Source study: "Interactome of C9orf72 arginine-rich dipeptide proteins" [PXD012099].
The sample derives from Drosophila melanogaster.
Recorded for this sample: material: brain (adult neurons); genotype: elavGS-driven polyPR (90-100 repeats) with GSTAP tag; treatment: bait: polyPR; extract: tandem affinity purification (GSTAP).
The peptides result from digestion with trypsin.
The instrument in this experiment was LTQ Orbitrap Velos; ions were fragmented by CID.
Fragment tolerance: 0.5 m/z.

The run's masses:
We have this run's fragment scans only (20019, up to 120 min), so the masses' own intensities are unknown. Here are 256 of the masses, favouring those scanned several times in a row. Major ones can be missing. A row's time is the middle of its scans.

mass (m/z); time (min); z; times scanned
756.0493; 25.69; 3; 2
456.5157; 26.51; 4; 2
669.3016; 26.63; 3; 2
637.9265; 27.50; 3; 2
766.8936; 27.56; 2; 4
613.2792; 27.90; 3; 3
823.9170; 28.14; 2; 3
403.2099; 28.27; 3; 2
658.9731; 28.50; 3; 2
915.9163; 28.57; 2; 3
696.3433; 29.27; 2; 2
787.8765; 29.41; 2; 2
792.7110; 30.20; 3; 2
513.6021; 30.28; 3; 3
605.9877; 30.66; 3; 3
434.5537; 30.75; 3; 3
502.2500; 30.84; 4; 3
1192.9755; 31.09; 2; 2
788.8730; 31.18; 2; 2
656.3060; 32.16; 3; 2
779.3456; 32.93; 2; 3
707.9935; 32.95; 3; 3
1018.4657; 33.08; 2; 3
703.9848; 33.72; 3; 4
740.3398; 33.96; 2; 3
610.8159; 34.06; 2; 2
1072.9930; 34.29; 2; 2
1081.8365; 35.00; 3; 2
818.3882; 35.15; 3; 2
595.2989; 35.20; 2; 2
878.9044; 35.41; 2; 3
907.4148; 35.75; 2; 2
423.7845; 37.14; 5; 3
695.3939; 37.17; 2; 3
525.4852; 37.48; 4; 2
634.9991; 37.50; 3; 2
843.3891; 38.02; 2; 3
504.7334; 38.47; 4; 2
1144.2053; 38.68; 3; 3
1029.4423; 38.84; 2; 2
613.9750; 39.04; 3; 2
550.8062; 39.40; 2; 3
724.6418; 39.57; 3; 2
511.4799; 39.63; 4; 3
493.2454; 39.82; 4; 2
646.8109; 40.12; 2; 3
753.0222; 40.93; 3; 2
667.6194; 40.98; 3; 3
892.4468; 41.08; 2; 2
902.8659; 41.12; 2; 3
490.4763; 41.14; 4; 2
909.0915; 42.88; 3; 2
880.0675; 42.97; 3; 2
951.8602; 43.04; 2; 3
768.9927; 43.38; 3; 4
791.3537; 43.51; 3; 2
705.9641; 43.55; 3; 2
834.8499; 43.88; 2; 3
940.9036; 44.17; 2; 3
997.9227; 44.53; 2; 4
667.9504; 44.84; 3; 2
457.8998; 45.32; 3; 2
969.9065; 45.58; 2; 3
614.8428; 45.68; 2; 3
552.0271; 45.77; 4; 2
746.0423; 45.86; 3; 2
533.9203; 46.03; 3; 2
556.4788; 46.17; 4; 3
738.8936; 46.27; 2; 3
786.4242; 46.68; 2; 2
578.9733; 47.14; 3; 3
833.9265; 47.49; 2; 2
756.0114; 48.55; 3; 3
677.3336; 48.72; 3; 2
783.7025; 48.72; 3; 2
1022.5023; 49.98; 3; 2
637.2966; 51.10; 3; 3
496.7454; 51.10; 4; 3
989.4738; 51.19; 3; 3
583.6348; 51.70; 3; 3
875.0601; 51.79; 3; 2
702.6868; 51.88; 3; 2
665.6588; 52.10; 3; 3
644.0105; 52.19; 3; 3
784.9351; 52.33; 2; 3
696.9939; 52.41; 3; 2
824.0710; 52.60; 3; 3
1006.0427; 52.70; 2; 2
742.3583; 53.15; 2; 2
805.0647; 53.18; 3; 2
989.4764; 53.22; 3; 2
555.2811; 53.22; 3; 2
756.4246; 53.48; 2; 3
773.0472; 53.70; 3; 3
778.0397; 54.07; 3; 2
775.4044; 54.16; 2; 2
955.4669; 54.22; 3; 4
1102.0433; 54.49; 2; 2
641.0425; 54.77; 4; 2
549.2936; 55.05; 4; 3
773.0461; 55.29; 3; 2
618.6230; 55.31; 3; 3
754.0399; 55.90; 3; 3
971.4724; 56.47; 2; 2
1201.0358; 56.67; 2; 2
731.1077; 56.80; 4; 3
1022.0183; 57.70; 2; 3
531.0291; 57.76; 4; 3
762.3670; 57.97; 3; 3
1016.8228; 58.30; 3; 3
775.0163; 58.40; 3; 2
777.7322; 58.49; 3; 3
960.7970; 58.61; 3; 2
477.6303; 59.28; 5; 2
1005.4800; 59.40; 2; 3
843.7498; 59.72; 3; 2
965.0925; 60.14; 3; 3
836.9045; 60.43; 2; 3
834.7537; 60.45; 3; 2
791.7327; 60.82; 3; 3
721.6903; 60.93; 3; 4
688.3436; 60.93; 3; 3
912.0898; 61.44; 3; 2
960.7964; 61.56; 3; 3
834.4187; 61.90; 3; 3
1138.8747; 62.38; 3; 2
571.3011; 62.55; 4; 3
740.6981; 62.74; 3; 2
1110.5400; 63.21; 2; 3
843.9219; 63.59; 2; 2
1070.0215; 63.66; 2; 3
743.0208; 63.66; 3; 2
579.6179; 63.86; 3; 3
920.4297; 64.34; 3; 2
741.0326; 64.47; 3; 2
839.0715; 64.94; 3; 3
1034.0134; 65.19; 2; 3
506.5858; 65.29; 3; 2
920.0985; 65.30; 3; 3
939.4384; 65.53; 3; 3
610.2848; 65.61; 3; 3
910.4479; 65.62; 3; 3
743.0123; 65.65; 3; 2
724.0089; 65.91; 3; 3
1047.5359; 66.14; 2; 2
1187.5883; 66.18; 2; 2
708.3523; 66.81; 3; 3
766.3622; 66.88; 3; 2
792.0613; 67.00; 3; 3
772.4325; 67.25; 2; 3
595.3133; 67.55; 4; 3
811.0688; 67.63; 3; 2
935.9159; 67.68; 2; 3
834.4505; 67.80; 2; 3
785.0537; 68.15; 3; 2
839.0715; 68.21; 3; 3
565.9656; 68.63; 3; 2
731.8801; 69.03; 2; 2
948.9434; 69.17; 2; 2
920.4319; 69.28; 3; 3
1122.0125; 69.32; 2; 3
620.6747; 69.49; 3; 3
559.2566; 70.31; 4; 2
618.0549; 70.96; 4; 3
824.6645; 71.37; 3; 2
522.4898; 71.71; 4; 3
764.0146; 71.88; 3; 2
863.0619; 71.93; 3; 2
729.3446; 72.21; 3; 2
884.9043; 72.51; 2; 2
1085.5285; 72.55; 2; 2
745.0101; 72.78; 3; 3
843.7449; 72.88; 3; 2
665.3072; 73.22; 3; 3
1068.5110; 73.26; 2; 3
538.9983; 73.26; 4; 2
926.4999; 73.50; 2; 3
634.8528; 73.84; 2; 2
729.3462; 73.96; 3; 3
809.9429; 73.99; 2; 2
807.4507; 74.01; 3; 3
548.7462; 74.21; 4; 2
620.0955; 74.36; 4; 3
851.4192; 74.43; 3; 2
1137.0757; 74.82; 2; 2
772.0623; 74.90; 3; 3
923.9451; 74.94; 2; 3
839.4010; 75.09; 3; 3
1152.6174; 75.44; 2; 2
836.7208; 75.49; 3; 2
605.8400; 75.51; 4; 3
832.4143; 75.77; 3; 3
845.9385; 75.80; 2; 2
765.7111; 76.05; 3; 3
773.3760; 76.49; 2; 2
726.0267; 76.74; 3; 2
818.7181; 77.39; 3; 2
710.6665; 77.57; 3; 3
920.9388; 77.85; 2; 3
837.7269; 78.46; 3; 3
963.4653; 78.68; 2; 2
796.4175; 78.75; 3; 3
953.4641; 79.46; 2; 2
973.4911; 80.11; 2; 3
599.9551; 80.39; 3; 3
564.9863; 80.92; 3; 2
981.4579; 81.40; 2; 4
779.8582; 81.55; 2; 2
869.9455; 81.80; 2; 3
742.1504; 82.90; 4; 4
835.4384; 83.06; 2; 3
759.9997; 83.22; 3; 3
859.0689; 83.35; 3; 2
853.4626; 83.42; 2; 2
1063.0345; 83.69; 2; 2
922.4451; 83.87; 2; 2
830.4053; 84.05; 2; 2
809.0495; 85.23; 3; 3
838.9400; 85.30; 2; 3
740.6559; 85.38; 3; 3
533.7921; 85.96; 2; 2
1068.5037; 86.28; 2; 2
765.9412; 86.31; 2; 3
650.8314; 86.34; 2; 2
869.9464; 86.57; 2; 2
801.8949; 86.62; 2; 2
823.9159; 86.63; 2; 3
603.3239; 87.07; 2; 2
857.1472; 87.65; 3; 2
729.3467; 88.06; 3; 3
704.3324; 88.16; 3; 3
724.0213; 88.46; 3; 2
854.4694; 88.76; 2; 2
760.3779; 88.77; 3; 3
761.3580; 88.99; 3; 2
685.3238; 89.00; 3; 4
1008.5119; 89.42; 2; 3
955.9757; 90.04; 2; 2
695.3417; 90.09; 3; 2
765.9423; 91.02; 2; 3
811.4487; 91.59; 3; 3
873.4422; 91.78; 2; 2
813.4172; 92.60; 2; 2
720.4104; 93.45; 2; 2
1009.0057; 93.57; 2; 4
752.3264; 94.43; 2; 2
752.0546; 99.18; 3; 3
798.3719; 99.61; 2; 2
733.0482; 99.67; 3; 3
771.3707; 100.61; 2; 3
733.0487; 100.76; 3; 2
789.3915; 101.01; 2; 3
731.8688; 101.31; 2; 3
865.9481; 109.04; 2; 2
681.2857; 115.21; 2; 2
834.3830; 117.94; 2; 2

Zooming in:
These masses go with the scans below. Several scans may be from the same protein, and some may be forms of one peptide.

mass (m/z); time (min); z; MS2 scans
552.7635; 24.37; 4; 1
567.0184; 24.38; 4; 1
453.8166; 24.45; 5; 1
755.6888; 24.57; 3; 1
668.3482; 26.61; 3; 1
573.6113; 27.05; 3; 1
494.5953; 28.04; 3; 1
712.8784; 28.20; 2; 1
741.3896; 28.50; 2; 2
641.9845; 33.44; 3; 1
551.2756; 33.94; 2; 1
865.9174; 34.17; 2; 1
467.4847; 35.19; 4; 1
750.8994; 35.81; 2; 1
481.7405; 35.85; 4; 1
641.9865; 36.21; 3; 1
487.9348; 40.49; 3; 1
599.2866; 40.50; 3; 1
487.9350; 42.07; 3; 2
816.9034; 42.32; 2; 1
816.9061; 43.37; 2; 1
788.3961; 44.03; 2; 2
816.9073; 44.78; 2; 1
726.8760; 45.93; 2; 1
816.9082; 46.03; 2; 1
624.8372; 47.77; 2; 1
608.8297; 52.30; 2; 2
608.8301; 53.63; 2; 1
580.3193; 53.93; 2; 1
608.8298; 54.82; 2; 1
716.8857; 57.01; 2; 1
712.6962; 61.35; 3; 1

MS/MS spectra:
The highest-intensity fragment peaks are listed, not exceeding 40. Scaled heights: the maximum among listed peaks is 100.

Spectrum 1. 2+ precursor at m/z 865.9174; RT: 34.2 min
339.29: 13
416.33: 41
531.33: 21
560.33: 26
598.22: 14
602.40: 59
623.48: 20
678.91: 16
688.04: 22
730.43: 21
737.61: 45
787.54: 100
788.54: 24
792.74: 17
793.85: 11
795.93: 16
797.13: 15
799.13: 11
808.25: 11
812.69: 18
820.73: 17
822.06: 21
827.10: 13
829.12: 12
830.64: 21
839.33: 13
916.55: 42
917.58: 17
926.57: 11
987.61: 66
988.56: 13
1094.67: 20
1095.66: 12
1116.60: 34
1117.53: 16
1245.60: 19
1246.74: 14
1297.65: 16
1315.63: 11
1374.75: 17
Peak labels:
- 339.29: b3-H2O
- 416.33: y3
- 531.33: y4
- 598.22: b5-NH3
- 602.40: y5
- 623.48: y11²⁺
- 678.91: y12-H2O²⁺
- 688.04: y12²⁺
- 730.43: y6
- 737.61: y13²⁺
- 787.54: y7
- 788.54: y7 isotope
- 916.55: y8
- 917.58: y8 isotope
- 987.61: y9
- 988.56: y9 isotope
- 1116.60: y10
- 1117.53: y10 isotope
- 1245.60: y11
- 1246.74: y11 isotope
- 1297.65: b12-H2O
- 1315.63: b12
- 1374.75: y12
Likeliest peptide: EQVEEEAEGKADLQR [fairly high]

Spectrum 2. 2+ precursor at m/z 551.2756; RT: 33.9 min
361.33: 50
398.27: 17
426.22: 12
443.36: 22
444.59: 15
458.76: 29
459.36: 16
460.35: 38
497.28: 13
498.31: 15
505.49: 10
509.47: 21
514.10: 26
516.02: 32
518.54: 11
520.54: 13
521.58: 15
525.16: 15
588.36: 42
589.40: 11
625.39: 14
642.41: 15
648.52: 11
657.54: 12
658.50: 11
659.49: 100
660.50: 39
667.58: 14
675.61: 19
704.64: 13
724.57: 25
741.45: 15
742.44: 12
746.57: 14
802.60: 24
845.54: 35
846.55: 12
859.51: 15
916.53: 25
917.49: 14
Peak labels:
- 361.33: y2
- 426.22: b4-NH3
- 443.36: b4 or y3-NH3
- 460.35: y3
- 497.28: b5-NH3
- 516.02: y8²⁺
- 588.36: y4
- 589.40: y4 isotope
- 625.39: b6-NH3
- 642.41: b6
- 659.49: y5
- 660.50: y5 isotope
- 741.45: b7
- 845.54: y6
- 846.55: y6 isotope
- 916.53: y7
- 917.49: y7 isotope
Likeliest peptide: ANAE(cam)AQVWR [fairly high]

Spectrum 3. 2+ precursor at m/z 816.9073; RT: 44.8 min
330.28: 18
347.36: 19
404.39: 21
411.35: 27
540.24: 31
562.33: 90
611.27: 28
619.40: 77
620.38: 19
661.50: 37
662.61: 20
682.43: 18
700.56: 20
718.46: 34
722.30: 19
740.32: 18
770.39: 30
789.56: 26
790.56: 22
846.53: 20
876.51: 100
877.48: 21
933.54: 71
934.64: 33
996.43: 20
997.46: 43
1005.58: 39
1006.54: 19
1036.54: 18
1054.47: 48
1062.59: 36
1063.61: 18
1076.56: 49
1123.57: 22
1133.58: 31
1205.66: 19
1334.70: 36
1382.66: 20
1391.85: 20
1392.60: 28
Peak labels:
- 330.28: y3-NH3
- 347.36: y3
- 411.35: b3-NH3
- 540.24: b4-NH3
- 562.33: y5
- 611.27: b5-NH3
- 661.50: y6
- 662.61: y6 isotope
- 740.32: b6-NH3
- 789.56: y7
- 876.51: y8
- 877.48: y8 isotope
- 1005.58: y9
- 1006.54: y9 isotope
- 1054.47: b9-NH3
- 1076.56: y10
- 1205.66: y11
- 1382.66: b12-NH3
- 1391.85: y12
Likeliest peptide: QLE(cam)EAESQVSQLSK [low]

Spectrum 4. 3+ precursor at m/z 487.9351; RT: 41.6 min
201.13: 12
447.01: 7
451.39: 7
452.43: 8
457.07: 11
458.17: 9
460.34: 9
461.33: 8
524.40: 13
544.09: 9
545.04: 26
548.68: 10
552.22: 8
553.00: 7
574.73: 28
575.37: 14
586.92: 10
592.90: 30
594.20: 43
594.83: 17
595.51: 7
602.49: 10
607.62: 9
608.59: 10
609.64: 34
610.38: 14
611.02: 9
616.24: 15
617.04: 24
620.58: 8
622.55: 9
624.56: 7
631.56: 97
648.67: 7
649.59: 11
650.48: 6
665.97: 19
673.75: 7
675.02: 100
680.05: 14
Peak labels:
- 201.13: b2
- 524.40: y8²⁺
- 574.73: y9²⁺
- 631.56: y10²⁺
- 675.02: y11²⁺
Likeliest peptide: ISLTTQLEDTK(cam)R [very low]; alternatively ISLTTQLED(cam)TKR [very low]; alternatively ISLTTQLE(cam)DTKR [very low]
The site of the modification is ambiguous.

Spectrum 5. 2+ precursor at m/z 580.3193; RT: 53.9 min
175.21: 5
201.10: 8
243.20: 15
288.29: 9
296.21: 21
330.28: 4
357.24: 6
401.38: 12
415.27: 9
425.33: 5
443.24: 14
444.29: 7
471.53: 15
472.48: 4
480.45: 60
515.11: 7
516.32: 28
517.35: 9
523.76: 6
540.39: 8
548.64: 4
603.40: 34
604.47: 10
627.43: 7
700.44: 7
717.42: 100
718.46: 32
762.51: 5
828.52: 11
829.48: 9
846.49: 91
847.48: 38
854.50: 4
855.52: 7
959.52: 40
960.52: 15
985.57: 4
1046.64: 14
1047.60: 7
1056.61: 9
Peak labels:
- 175.21: y1
- 201.10: b2
- 288.29: y2
- 296.21: b3-H2O
- 401.38: y3
- 415.27: a4
- 425.33: b4-H2O
- 443.24: b4
- 471.53: y8-H2O²⁺
- 480.45: y8²⁺
- 516.32: y4
- 517.35: y4 isotope
- 523.76: y9²⁺
- 540.39: b5-NH3
- 603.40: y5
- 604.47: y5 isotope
- 627.43: b6-NH3
- 700.44: y6-NH3
- 717.42: y6
- 718.46: y6 isotope
- 828.52: y7-H2O
- 846.49: y7
- 847.48: y7 isotope
- 854.50: b8-H2O
- 855.52: b8-NH3
- 959.52: y8
- 960.52: y8 isotope
- 985.57: b9
- 1046.64: y9
- 1047.60: y9 isotope
Likeliest peptide: LSIENSDLLR [high]

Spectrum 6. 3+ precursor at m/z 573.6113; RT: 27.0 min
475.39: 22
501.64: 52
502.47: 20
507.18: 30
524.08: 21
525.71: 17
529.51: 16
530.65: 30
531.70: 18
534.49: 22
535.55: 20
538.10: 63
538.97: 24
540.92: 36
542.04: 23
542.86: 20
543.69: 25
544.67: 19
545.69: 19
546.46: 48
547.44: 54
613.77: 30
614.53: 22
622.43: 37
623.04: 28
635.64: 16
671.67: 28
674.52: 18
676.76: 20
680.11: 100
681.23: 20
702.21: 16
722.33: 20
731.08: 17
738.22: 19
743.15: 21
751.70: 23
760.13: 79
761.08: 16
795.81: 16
Peak labels:
- 475.39: y4
- 501.64: y9²⁺
- 546.46: y5
- 622.43: y11²⁺
- 674.52: y6
- 680.11: y12²⁺
- 722.33: b13²⁺
- 760.13: y13²⁺
Likeliest peptide: (fo)-TAC(cam)DQLGRDKAAQEK [medium]

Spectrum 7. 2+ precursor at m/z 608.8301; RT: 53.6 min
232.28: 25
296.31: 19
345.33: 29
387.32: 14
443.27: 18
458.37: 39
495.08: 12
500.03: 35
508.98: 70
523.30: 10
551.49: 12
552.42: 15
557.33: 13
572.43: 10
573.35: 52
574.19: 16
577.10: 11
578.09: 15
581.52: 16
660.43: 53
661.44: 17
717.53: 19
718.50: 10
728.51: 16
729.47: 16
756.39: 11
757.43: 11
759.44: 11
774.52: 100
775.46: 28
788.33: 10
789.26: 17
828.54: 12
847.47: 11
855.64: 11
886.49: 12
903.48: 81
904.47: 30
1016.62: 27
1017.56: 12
Peak labels: no ion series assigned
Likeliest peptide: no reliable match

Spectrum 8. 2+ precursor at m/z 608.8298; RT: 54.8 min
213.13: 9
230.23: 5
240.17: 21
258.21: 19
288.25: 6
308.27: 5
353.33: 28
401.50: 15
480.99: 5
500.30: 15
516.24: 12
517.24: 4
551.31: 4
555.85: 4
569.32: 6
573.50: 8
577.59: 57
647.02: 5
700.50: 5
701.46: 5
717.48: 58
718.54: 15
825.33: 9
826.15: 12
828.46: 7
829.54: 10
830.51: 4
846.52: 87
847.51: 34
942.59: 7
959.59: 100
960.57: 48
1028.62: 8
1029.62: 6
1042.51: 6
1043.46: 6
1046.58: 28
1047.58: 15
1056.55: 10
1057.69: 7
Against scan 5, this peptide measures about 57.02 Da heavier. The peaks in common include scan 5's y2, y3, y4, y6, y7, y8 and y9. Shifted by that mass: scan 5's b2 to 258.21, b4 to 500.30, b9 to 1042.51.
Peak labels:
- 230.23: a2
- 240.17: b2-H2O
- 258.21: b2
- 288.25: y2
- 353.33: b3-H2O
- 401.50: y3
- 500.30: b4
- 516.24: y4
- 517.24: y4 isotope
- 700.50: y6-NH3
- 701.46: b6
- 717.48: y6
- 718.54: y6 isotope
- 828.46: y7-H2O
- 829.54: y7-NH3
- 830.51: y7-NH3 isotope
- 846.52: y7
- 847.51: y7 isotope
- 942.59: y8-NH3
- 959.59: y8
- 960.57: y8 isotope
- 1028.62: y9-H2O
- 1042.51: b9
- 1046.58: y9
- 1047.58: y9 isotope
Likeliest peptide: (cam)-LSIENSDLLR [medium]

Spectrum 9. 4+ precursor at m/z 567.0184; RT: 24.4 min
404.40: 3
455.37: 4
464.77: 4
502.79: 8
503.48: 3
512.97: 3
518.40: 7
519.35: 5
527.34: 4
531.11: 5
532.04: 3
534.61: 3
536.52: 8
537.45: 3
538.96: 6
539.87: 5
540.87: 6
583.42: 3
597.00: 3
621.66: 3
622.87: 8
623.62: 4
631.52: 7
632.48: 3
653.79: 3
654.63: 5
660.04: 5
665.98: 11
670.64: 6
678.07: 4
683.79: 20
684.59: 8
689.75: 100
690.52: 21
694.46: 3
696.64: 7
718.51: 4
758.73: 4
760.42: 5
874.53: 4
Peak labels:
- 404.40: y3
- 518.40: y4
- 622.87: y14³⁺
- 631.52: y5
- 632.48: y5 isotope
- 683.79: y16-H2O³⁺ or y16-NH3³⁺
- 689.75: y16³⁺
- 760.42: y6
Likeliest peptide: AKAEHDRQTC(cam)H(cam)NELNQTR [low]; alternatively (cam)-AKAEHDRQTC(cam)HNELNQTR [very low]; alternatively AKAEH(cam)DRQTC(cam)HNELNQTR [very low]; alternatively AKAEHDRQTC(cam)HNE(cam)LNQTR [very low]
The site of the modification is ambiguous.

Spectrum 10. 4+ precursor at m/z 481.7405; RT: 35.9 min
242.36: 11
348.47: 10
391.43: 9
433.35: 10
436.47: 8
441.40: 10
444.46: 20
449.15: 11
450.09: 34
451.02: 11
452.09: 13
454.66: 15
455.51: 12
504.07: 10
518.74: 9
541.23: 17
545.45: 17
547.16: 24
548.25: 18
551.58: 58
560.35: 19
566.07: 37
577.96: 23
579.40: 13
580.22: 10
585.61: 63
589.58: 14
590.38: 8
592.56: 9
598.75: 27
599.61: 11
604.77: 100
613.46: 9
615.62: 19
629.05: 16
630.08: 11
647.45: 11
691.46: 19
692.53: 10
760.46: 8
Peak labels:
- 433.35: y4
- 444.46: b7²⁺
- 547.16: y14³⁺
- 585.61: y15³⁺
- 615.62: b10²⁺
Likeliest peptide: (cam)-LDETNRTLNDFDASKK [very low]; alternatively LDE(cam)TNRTLNDFDASKK [very low]; alternatively LD(cam)ETNRTLNDFDASKK [very low]; alternatively LDETNRTLND(cam)FDASKK [very low]
The site of the modification is ambiguous.

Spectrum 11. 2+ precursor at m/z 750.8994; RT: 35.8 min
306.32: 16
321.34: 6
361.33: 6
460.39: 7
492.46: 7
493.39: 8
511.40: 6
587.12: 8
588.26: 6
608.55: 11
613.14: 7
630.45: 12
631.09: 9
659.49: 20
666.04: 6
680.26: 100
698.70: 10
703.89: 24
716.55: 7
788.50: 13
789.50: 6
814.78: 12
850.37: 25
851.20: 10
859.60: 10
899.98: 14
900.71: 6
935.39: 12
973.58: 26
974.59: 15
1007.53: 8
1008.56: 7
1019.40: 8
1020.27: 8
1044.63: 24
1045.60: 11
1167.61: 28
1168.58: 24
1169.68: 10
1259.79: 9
Against scan 2, this peptide measures about 399.25 Da heavier. The peaks in common include scan 2's y2, y3 and y5.
Peak labels:
- 361.33: y2
- 460.39: y3
- 511.40: b5-NH3
- 587.12: y10²⁺
- 630.45: y11²⁺
- 659.49: y5
- 788.50: y6
- 789.50: y6 isotope
- 859.60: y7
- 973.58: y8
- 974.59: y8 isotope
- 1044.63: y9
- 1045.60: y9 isotope
- 1259.79: y11
Likeliest peptide: QLSKANAEAQVWR [high]

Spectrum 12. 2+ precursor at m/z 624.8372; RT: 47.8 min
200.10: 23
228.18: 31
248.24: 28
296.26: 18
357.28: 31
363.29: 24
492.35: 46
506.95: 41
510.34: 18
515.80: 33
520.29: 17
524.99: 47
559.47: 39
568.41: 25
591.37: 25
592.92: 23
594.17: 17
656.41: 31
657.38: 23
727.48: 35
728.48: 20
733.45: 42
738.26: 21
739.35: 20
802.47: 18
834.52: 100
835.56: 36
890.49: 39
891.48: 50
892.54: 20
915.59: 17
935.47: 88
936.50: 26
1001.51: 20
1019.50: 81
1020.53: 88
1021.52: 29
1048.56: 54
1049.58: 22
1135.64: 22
Peak labels:
- 248.24: y2
- 296.26: b3-H2O
- 363.29: y3
- 492.35: y4
- 524.99: y9²⁺
- 568.41: y10²⁺
- 733.45: y6
- 834.52: y7
- 835.56: y7 isotope
- 935.47: y8
- 936.50: y8 isotope
- 1001.51: b9
- 1048.56: y9
- 1049.58: y9 isotope
- 1135.64: y10
Likeliest peptide: ISLTTQLEDTK [high]

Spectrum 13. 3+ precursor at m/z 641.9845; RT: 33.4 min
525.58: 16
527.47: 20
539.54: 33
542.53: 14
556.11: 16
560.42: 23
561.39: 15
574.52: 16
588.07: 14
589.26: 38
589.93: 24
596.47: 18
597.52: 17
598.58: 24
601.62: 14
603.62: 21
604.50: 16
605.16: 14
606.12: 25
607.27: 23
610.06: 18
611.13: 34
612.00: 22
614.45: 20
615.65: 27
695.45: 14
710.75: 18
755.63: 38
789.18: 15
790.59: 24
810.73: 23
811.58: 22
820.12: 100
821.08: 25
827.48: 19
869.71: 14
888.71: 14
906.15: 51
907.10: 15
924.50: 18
Peak labels:
- 695.45: y6
- 755.63: y13²⁺
- 820.12: y14²⁺
- 906.15: y15²⁺
- 924.50: y8
Likeliest peptide: LD(cam)ETNRTLNDFDASKK [very low]

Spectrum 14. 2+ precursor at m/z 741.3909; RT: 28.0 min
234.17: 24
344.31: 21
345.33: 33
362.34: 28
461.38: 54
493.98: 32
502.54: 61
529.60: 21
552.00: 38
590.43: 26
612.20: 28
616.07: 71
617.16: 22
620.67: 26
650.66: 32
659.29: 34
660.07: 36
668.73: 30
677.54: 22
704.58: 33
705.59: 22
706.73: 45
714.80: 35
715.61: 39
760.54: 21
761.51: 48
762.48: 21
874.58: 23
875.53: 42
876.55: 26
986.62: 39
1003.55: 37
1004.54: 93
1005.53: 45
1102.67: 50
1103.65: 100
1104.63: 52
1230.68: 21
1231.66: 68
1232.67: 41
Peak labels:
- 234.17: y2
- 362.34: y3
- 461.38: y4
- 590.43: y5
- 620.67: y10²⁺
- 677.54: y11²⁺
- 704.58: y6
- 760.54: b6-H2O
- 874.58: b7-H2O
- 1003.55: b8-H2O
- 1230.68: b10-H2O
Likeliest peptide: QLQH(cam)TLNEVQSK [low]; alternatively QLQHTLNE(cam)VQSK [very low]
The site of the modification is ambiguous.

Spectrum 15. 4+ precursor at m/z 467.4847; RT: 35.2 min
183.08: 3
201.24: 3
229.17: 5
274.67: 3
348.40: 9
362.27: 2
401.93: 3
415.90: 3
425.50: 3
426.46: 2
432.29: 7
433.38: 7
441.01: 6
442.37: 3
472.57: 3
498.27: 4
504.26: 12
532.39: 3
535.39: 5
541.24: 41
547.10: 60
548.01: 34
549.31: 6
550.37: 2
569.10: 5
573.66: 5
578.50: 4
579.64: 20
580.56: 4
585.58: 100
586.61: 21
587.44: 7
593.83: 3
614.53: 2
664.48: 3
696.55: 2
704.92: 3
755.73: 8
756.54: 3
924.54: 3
Peak labels:
- 201.24: a2
- 229.17: b2
- 348.40: y6²⁺
- 362.27: y3
- 415.90: b7²⁺
- 433.38: y4
- 472.57: b8²⁺
- 504.26: y13³⁺
- 541.24: y14-H2O³⁺
- 547.10: y14³⁺
- 579.64: y15-H2O³⁺
- 585.58: y15³⁺
- 704.92: y12²⁺
- 755.73: y13²⁺
- 924.54: y8
Likeliest peptide: LDETNRTLNDFDASKK [high]

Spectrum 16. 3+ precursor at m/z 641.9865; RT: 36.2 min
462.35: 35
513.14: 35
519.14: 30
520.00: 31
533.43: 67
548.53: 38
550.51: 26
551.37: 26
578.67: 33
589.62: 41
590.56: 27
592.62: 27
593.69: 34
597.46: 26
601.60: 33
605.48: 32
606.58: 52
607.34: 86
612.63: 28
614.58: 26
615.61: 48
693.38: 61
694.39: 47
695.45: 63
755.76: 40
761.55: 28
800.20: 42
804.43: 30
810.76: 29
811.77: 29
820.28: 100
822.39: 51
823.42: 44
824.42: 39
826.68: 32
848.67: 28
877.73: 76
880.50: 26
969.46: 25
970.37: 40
Peak labels:
- 519.14: y9²⁺
- 548.53: y5
- 615.61: b10²⁺
- 695.45: y6
- 755.76: y13²⁺
- 820.28: y14²⁺
- 877.73: y15²⁺
- 880.50: b15-H2O²⁺
Likeliest peptide: (cam)-LDETNRTLNDFDASKK [medium]; alternatively LD(cam)ETNRTLNDFDASKK [very low]; alternatively LDE(cam)TNRTLNDFDASKK [very low]
The site of the modification is ambiguous.

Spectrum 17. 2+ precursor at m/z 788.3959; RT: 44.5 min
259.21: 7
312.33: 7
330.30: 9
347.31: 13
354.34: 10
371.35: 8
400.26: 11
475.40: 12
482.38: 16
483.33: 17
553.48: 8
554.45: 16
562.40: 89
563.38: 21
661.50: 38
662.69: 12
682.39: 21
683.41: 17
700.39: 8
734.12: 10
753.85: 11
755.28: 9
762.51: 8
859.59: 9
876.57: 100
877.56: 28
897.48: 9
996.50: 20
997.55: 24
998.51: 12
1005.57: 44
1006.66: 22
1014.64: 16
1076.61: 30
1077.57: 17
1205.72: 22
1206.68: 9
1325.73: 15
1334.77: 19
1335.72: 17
Peak labels:
- 330.30: y3-NH3
- 347.31: y3
- 354.34: b3-NH3
- 371.35: b3
- 475.40: y4
- 482.38: b4-H2O
- 483.33: b4-NH3
- 553.48: b5-H2O
- 554.45: b5-NH3
- 562.40: y5
- 563.38: y5 isotope
- 661.50: y6
- 662.69: y6 isotope
- 682.39: b6-H2O
- 700.39: b6
- 859.59: y8-NH3
- 876.57: y8
- 877.56: y8 isotope
- 897.48: b8-H2O
- 996.50: b9-H2O
- 997.55: b9-NH3
- 998.51: b9-NH3 isotope
- 1005.57: y9
- 1006.66: y9 isotope
- 1014.64: b9
- 1076.61: y10
- 1077.57: y10 isotope
- 1205.72: y11
- 1206.68: y11 isotope
- 1325.73: b12-NH3
- 1334.77: y12
- 1335.72: y12 isotope
Likeliest peptide: QLEEAESQVSQLSK [high]

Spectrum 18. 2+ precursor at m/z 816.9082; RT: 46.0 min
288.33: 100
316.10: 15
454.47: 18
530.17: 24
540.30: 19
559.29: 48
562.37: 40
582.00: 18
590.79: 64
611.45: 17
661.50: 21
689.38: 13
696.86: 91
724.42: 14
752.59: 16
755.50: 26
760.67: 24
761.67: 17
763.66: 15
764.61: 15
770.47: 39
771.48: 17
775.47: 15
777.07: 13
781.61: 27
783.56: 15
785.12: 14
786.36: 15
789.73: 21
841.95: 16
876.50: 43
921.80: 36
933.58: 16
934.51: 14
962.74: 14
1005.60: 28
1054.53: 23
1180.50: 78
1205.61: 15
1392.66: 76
Peak labels:
- 540.30: b4-NH3
- 562.37: y5
- 611.45: b5-NH3
- 661.50: y6
- 876.50: y8
- 1005.60: y9
- 1054.53: b9-NH3
- 1205.61: y11
Likeliest peptide: QLE(cam)EAESQVSQLSK [very low]; alternatively (cam)-QLEEAESQVSQLSK [very low]
The site of the modification is ambiguous.

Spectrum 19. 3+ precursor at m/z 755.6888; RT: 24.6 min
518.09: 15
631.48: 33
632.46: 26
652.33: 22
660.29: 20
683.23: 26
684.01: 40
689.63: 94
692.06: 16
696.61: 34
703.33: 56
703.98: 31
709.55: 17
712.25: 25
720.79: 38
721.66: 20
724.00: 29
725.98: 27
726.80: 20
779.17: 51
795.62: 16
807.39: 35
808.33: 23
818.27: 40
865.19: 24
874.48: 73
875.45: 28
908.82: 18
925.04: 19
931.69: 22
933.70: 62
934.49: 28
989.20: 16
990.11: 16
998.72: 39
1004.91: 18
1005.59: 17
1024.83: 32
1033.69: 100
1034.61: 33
Peak labels:
- 518.09: y4
- 631.48: y5
- 652.33: b6
- 689.63: y16³⁺
- 696.61: b11²⁺
- 807.39: y12²⁺
- 818.27: b13²⁺
- 865.19: y13²⁺
- 874.48: y7
- 875.45: y7 isotope
- 931.69: b15²⁺
- 933.70: y14²⁺
- 1033.69: y16²⁺
Likeliest peptide: AKAEHDRQTC(cam)H(cam)NELNQTR [low]; alternatively AKAEHDRQTC(cam)HNE(cam)LNQTR [very low]; alternatively AKAEH(cam)DRQTC(cam)HNELNQTR [very low]
The site of the modification is ambiguous.

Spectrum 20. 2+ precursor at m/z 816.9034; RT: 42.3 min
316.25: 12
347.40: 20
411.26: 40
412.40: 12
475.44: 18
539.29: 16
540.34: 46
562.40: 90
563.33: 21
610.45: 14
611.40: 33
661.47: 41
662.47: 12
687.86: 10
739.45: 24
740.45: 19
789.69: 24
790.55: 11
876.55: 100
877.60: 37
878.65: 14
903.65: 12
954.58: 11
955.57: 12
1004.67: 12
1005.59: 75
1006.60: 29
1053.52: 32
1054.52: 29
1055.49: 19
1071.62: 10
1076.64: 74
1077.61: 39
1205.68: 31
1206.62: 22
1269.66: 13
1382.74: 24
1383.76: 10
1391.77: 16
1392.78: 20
Compared with scan 17, this peptide measures about 57.02 Da heavier. The peaks in common include scan 17's y3, y4, y5, y6, y8, y9, y10 and y11. Moved by the same mass: that scan's b9 to 1071.62, y12 to 1391.77.
Peak labels:
- 347.40: y3
- 411.26: b3-NH3
- 412.40: b3-NH3 isotope
- 475.44: y4
- 539.29: b4-H2O
- 540.34: b4-NH3
- 562.40: y5
- 563.33: y5 isotope
- 610.45: b5-H2O
- 611.40: b5-NH3
- 661.47: y6
- 662.47: y6 isotope
- 739.45: b6-H2O
- 789.69: y7
- 790.55: y7 isotope
- 876.55: y8
- 877.60: y8 isotope
- 954.58: b8-H2O
- 955.57: b8-NH3
- 1005.59: y9
- 1006.60: y9 isotope
- 1053.52: b9-H2O
- 1071.62: b9
- 1076.64: y10
- 1077.61: y10 isotope
- 1205.68: y11
- 1206.62: y11 isotope
- 1269.66: b11-NH3
- 1382.74: b12-NH3
- 1383.76: b12-NH3 isotope
- 1391.77: y12
Likeliest peptide: QLE(cam)EAESQVSQLSK [medium]

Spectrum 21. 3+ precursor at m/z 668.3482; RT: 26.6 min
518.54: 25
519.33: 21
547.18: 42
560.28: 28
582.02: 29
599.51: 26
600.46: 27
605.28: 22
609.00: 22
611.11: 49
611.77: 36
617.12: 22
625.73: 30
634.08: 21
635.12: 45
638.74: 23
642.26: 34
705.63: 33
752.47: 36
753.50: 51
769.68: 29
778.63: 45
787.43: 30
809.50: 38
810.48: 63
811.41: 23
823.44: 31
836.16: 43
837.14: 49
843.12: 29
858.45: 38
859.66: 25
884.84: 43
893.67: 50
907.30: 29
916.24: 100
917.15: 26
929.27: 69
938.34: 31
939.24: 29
Peak labels:
- 609.00: b11²⁺
- 778.63: y14²⁺
- 787.43: y7
- 836.16: y15²⁺
- 837.14: b15²⁺
- 858.45: y8
- 893.67: b16²⁺
- 916.24: y16²⁺
- 929.27: b17²⁺
Likeliest peptide: TAC(cam)DQLGRDKAAQEKIAK [fairly high]

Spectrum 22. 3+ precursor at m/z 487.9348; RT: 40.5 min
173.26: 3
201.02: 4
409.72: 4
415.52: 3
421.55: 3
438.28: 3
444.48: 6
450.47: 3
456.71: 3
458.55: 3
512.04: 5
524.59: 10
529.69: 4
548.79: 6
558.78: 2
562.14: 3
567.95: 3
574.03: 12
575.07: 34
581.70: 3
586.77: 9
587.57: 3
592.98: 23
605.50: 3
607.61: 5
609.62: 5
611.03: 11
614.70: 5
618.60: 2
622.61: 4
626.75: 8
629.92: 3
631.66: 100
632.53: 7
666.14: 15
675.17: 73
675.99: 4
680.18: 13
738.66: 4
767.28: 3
Peak labels:
- 201.02: b2
- 409.72: y6²⁺
- 524.59: y8²⁺
- 575.07: y9²⁺
- 631.66: y10²⁺
- 666.14: y11-H2O²⁺
- 675.17: y11²⁺
Likeliest peptide: ISLTTQLED(cam)TKR [very low]; alternatively ISLTTQLE(cam)DTKR [very low]
The site of the modification is ambiguous.

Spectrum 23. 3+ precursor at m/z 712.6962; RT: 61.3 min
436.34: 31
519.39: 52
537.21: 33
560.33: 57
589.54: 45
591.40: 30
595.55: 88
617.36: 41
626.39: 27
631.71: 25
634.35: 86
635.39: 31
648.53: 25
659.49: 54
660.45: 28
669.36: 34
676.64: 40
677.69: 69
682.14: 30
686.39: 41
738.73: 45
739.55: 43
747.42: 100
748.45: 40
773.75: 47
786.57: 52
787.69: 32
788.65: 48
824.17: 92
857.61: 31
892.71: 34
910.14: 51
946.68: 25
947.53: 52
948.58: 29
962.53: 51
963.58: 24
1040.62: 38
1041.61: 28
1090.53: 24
Peak labels:
- 519.39: y4
- 591.40: b5
- 595.55: y10²⁺
- 631.71: b11²⁺
- 634.35: y5
- 635.39: y5 isotope
- 686.39: b6-H2O or b12-H2O²⁺
- 747.42: y6
- 748.45: y6 isotope
- 773.75: y13²⁺
- 824.17: y14²⁺
- 892.71: y15²⁺
- 947.53: b8
- 948.58: b8 isotope
- 962.53: y8
- 963.58: y8 isotope
- 1090.53: y9
Likeliest peptide: (pyro)-QLQHTLNEVQSKLDETNR [high]

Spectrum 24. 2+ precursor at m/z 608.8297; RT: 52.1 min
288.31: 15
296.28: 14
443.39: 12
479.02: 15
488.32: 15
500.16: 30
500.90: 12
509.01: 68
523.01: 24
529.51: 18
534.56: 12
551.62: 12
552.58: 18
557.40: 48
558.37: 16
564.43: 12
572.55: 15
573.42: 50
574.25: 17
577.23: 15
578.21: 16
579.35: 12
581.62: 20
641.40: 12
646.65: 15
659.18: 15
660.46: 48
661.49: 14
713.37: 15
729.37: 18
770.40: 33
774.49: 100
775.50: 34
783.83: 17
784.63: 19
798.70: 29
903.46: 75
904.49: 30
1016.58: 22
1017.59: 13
Relative to scan 5, this peptide measures about 57.02 Da heavier. The peaks in common include that scan's b4 and y2. Shifted by that mass: scan 5's y4 to 573.42, y5 to 660.46, y6 to 774.49, y7 to 903.46, y8 to 1016.58.
Peak labels:
- 288.31: y2
- 296.28: b3-H2O
- 443.39: b4
- 509.01: y8²⁺
- 552.58: y9²⁺
- 557.40: b5
- 558.37: b5 isotope
- 573.42: y4
- 574.25: y4 isotope
- 660.46: y5
- 661.49: y5 isotope
- 774.49: y6
- 775.50: y6 isotope
- 903.46: y7
- 904.49: y7 isotope
- 1016.58: y8
- 1017.59: y8 isotope
Likeliest peptide: LSIENSD(cam)LLR [medium]

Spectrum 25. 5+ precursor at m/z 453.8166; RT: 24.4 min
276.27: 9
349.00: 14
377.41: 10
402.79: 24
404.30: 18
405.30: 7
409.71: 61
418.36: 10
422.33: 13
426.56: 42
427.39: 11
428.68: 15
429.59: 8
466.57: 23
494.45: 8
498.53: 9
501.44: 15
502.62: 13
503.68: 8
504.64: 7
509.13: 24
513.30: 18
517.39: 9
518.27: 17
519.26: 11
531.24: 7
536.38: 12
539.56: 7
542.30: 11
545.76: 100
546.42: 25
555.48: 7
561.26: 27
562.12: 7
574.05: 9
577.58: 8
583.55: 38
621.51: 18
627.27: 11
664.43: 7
Peak labels:
- 276.27: y2
- 404.30: y3
- 405.30: y3 isotope
- 518.27: y4
- 545.76: b13³⁺
- 583.55: b14³⁺
Likeliest peptide: AKAEHDRQTC(cam)H(cam)NELNQTR [very low]; alternatively AKAEHDRQTC(cam)HNE(cam)LNQTR [very low]; alternatively (cam)-AKAEHDRQTC(cam)HNELNQTR [very low]
The site of the modification is ambiguous.

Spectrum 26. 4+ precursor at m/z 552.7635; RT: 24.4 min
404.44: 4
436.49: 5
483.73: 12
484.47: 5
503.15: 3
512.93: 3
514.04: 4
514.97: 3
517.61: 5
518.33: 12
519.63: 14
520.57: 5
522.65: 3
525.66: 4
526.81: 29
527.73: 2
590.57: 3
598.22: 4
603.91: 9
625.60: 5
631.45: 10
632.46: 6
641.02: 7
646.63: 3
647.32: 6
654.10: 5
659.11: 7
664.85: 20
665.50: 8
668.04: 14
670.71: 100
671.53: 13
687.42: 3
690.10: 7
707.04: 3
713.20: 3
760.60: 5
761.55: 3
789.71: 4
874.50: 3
Peak labels:
- 404.44: y3
- 483.73: b12³⁺
- 518.33: y4
- 519.63: b9²⁺
- 526.81: b13³⁺
- 603.91: y14³⁺
- 631.45: y5
- 668.04: b11²⁺
- 670.71: y16³⁺
- 760.60: y6
- 874.50: y7
Likeliest peptide: AKAEHDRQTC(cam)HNELNQTR [high]

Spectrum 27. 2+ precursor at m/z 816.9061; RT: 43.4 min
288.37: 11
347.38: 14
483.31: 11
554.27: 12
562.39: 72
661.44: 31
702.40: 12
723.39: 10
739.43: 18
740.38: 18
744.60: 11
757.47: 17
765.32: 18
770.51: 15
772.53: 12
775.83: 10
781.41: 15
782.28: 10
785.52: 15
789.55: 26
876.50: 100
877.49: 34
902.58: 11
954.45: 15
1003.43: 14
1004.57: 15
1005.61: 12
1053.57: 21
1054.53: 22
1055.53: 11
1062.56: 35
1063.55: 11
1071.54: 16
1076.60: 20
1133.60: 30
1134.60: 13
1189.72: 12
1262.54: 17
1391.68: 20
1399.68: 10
Against scan 17, the neutral mass is about 57.02 Da heavier. Shared peaks include scan 17's y3, y5, y6 and y8. Shifted by that mass: that scan's b6 to 757.47, b9 to 1071.54, y9 to 1062.56, y10 to 1133.60, y11 to 1262.54.
Peak labels:
- 347.38: y3
- 483.31: b4-NH3
- 554.27: b5-NH3
- 562.39: y5
- 661.44: y6
- 739.43: b6-H2O
- 757.47: b6
- 772.53: y7-NH3
- 789.55: y7
- 876.50: y8
- 877.49: y8 isotope
- 954.45: b8-H2O
- 1053.57: b9-H2O
- 1054.53: b9-NH3
- 1055.53: b9-NH3 isotope
- 1062.56: y9
- 1063.55: y9 isotope
- 1071.54: b9
- 1133.60: y10
- 1134.60: y10 isotope
- 1262.54: y11
- 1391.68: y12
- 1399.68: b12
Likeliest peptide: QLEEAE(cam)SQVSQLSK [medium]

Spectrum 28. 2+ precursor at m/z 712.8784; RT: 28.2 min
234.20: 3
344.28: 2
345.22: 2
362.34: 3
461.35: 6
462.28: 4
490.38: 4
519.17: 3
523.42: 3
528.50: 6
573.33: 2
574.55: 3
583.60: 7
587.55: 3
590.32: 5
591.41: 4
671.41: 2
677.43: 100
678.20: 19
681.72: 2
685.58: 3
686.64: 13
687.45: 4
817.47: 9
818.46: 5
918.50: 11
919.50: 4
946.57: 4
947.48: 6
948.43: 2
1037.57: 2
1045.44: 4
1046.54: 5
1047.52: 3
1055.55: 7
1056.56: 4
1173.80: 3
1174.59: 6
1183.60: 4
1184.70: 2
Peak labels:
- 234.20: y2
- 345.22: y3-NH3
- 362.34: y3
- 461.35: y4
- 490.38: b4-NH3
- 573.33: y5-NH3
- 817.47: y7
- 918.50: y8
- 919.50: y8 isotope
- 946.57: b8-H2O
- 947.48: b8-NH3
- 948.43: b8-NH3 isotope
- 1037.57: y9-H2O
- 1046.54: b9-NH3
- 1047.52: b9-NH3 isotope
- 1055.55: y9
- 1056.56: y9 isotope
- 1174.59: b10-NH3
- 1183.60: y10
- 1184.70: y10 isotope
Likeliest peptide: QLQHTLNEVQSK [high]

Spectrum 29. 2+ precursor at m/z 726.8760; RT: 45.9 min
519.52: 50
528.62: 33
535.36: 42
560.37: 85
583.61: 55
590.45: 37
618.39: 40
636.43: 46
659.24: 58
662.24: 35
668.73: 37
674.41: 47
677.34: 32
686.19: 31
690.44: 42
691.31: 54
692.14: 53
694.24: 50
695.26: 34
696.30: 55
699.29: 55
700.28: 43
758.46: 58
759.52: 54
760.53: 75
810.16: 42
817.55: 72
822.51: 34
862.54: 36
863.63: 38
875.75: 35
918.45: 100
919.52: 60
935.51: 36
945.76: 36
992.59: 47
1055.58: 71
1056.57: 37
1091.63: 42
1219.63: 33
Compared with scan 28, this peptide measures about 28.00 Da heavier. Recurring here: that scan's y7, y8 and y9.
Peak labels:
- 535.36: b4
- 590.45: y5
- 618.39: b5-H2O
- 636.43: b5
- 817.55: y7
- 918.45: y8
- 919.52: y8 isotope
- 992.59: b8
- 1055.58: y9
- 1056.57: y9 isotope
- 1091.63: b9
- 1219.63: b10
Likeliest peptide: (fo)-QLQHTLNEVQSK [fairly high]

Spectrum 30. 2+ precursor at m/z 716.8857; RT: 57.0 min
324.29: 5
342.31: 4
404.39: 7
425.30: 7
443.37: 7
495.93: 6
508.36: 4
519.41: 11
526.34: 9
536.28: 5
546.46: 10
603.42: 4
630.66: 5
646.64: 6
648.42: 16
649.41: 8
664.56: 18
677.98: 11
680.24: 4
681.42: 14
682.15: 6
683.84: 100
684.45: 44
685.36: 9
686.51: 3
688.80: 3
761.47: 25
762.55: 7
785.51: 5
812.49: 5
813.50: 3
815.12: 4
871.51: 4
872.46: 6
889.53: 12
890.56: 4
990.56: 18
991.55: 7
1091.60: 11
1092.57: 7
Peak labels:
- 324.29: b3-H2O
- 342.31: b3
- 404.39: y3
- 425.30: b4-H2O
- 443.37: b4
- 495.93: y8²⁺
- 519.41: y4
- 526.34: b5-H2O
- 546.46: y9²⁺
- 646.64: y11²⁺
- 648.42: y5
- 649.41: y5 isotope
- 761.47: y6
- 762.55: y6 isotope
- 785.51: b7
- 871.51: y7-H2O
- 872.46: y7-NH3
- 889.53: y7
- 890.56: y7 isotope
- 990.56: y8
- 991.55: y8 isotope
- 1091.60: y9
- 1092.57: y9 isotope
Likeliest peptide: (fo)-ISLTTQLEDTKR [fairly high]

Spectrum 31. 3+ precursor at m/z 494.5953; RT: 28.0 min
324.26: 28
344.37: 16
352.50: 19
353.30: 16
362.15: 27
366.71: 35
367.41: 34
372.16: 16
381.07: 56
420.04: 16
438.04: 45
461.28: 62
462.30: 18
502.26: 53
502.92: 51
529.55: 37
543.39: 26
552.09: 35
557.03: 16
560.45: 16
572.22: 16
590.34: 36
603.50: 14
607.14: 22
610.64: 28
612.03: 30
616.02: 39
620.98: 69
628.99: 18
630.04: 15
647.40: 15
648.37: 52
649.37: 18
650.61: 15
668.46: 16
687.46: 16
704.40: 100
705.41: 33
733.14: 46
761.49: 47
Peak labels:
- 362.15: y3
- 461.28: y4
- 462.30: y4 isotope
- 557.03: y9²⁺
- 572.22: y5-H2O
- 590.34: y5
- 620.98: y10²⁺
- 647.40: b5-H2O
- 668.46: b11²⁺ or y11-H2O²⁺
- 704.40: y6
- 705.41: y6 isotope
Likeliest peptide: QLQH(cam)TLNEVQSK [medium]

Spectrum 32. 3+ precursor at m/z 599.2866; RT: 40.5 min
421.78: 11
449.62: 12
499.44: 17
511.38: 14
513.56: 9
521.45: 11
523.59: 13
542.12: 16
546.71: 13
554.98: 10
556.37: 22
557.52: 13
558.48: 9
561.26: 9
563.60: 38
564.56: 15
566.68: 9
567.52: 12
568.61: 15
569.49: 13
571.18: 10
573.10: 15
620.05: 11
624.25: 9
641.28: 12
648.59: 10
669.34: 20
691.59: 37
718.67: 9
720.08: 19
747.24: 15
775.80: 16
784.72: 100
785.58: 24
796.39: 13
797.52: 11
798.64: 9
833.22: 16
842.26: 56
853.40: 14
Peak labels:
- 573.10: b5
- 624.25: y5
- 669.34: y11²⁺
- 720.08: y12²⁺
- 784.72: y13²⁺
- 842.26: y14²⁺
- 853.40: y7
Likeliest peptide: LDETNRTLNDFD(cam)ASK [very low]; alternatively LDETNRTLND(cam)FDASK [very low]; alternatively LDE(cam)TNRTLNDFDASK [very low]
The site of the modification is ambiguous.

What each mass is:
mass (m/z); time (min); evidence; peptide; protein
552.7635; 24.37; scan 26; AKAEHDRQTC(cam)HNELNQTR; Mhc
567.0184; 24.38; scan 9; AKAEHDRQTC(cam)H(cam)NELNQTR (uncertain); Mhc, if the peptide is right
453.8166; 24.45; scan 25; AKAEHDRQTC(cam)H(cam)NELNQTR (only a guess); Mhc, if the peptide is right
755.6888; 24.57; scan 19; AKAEHDRQTC(cam)H(cam)NELNQTR (only a guess); Mhc, if the peptide is right
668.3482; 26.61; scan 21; TAC(cam)DQLGRDKAAQEKIAK; Mhc
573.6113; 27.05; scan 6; (fo)-TAC(cam)DQLGRDKAAQEK (uncertain); Mhc, if the peptide is right
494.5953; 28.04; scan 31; QLQH(cam)TLNEVQSK (uncertain); Mhc, if the peptide is right
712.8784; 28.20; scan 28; QLQHTLNEVQSK; Mhc
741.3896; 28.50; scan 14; QLQH(cam)TLNEVQSK (only a guess); Mhc, if the peptide is right
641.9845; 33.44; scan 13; LD(cam)ETNRTLNDFDASKK (only a guess); Mhc, if the peptide is right
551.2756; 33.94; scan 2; ANAE(cam)AQVWR; Mhc
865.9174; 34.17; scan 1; EQVEEEAEGKADLQR; Mhc
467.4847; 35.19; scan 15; LDETNRTLNDFDASKK; Mhc
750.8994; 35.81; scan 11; QLSKANAEAQVWR; Mhc
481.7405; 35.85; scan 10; (cam)-LDETNRTLNDFDASKK (only a guess); Mhc, if the peptide is right
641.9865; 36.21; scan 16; (cam)-LDETNRTLNDFDASKK (site uncertain); Mhc
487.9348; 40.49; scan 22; ISLTTQLED(cam)TKR (only a guess); Mhc, if the peptide is right
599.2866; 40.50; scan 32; LDETNRTLNDFD(cam)ASK (only a guess); Mhc, if the peptide is right
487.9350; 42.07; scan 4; ISLTTQLEDTK(cam)R (only a guess); Mhc, if the peptide is right
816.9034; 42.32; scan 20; QLE(cam)EAESQVSQLSK (uncertain); Mhc, if the peptide is right
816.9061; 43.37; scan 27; QLEEAE(cam)SQVSQLSK (uncertain); Mhc, if the peptide is right
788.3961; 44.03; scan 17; QLEEAESQVSQLSK; Mhc
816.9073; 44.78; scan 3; QLE(cam)EAESQVSQLSK (uncertain); Mhc, if the peptide is right
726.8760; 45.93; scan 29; (fo)-QLQHTLNEVQSK; Mhc
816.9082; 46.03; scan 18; QLE(cam)EAESQVSQLSK (only a guess); Mhc, if the peptide is right
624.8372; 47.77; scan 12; ISLTTQLEDTK; Mhc
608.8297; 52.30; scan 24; LSIENSD(cam)LLR (uncertain); Mhc, if the peptide is right
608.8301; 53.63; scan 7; unknown; -
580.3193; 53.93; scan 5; LSIENSDLLR; Mhc
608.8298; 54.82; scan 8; (cam)-LSIENSDLLR (uncertain); Mhc, if the peptide is right
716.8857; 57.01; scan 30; (fo)-ISLTTQLEDTKR; Mhc
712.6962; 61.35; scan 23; (pyro)-QLQHTLNEVQSKLDETNR; Mhc

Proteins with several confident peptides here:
- Scans 1, 2, 5, 11, 12, 15, 16, 17, 21, 23, 26, 28, 29 and 30: 12 peptides of Myosin heavy chain, muscle (Mhc, P05661). These scans cover residues 1214-1277, 1279-1302, 1305-1316 and 1344-1371 of its 1962 residues. Scans 3, 4, 6, 8, 9, 10, 13, 14, 18, 19, 20, 22, 24, 25, 27, 31 and 32 may belong here too.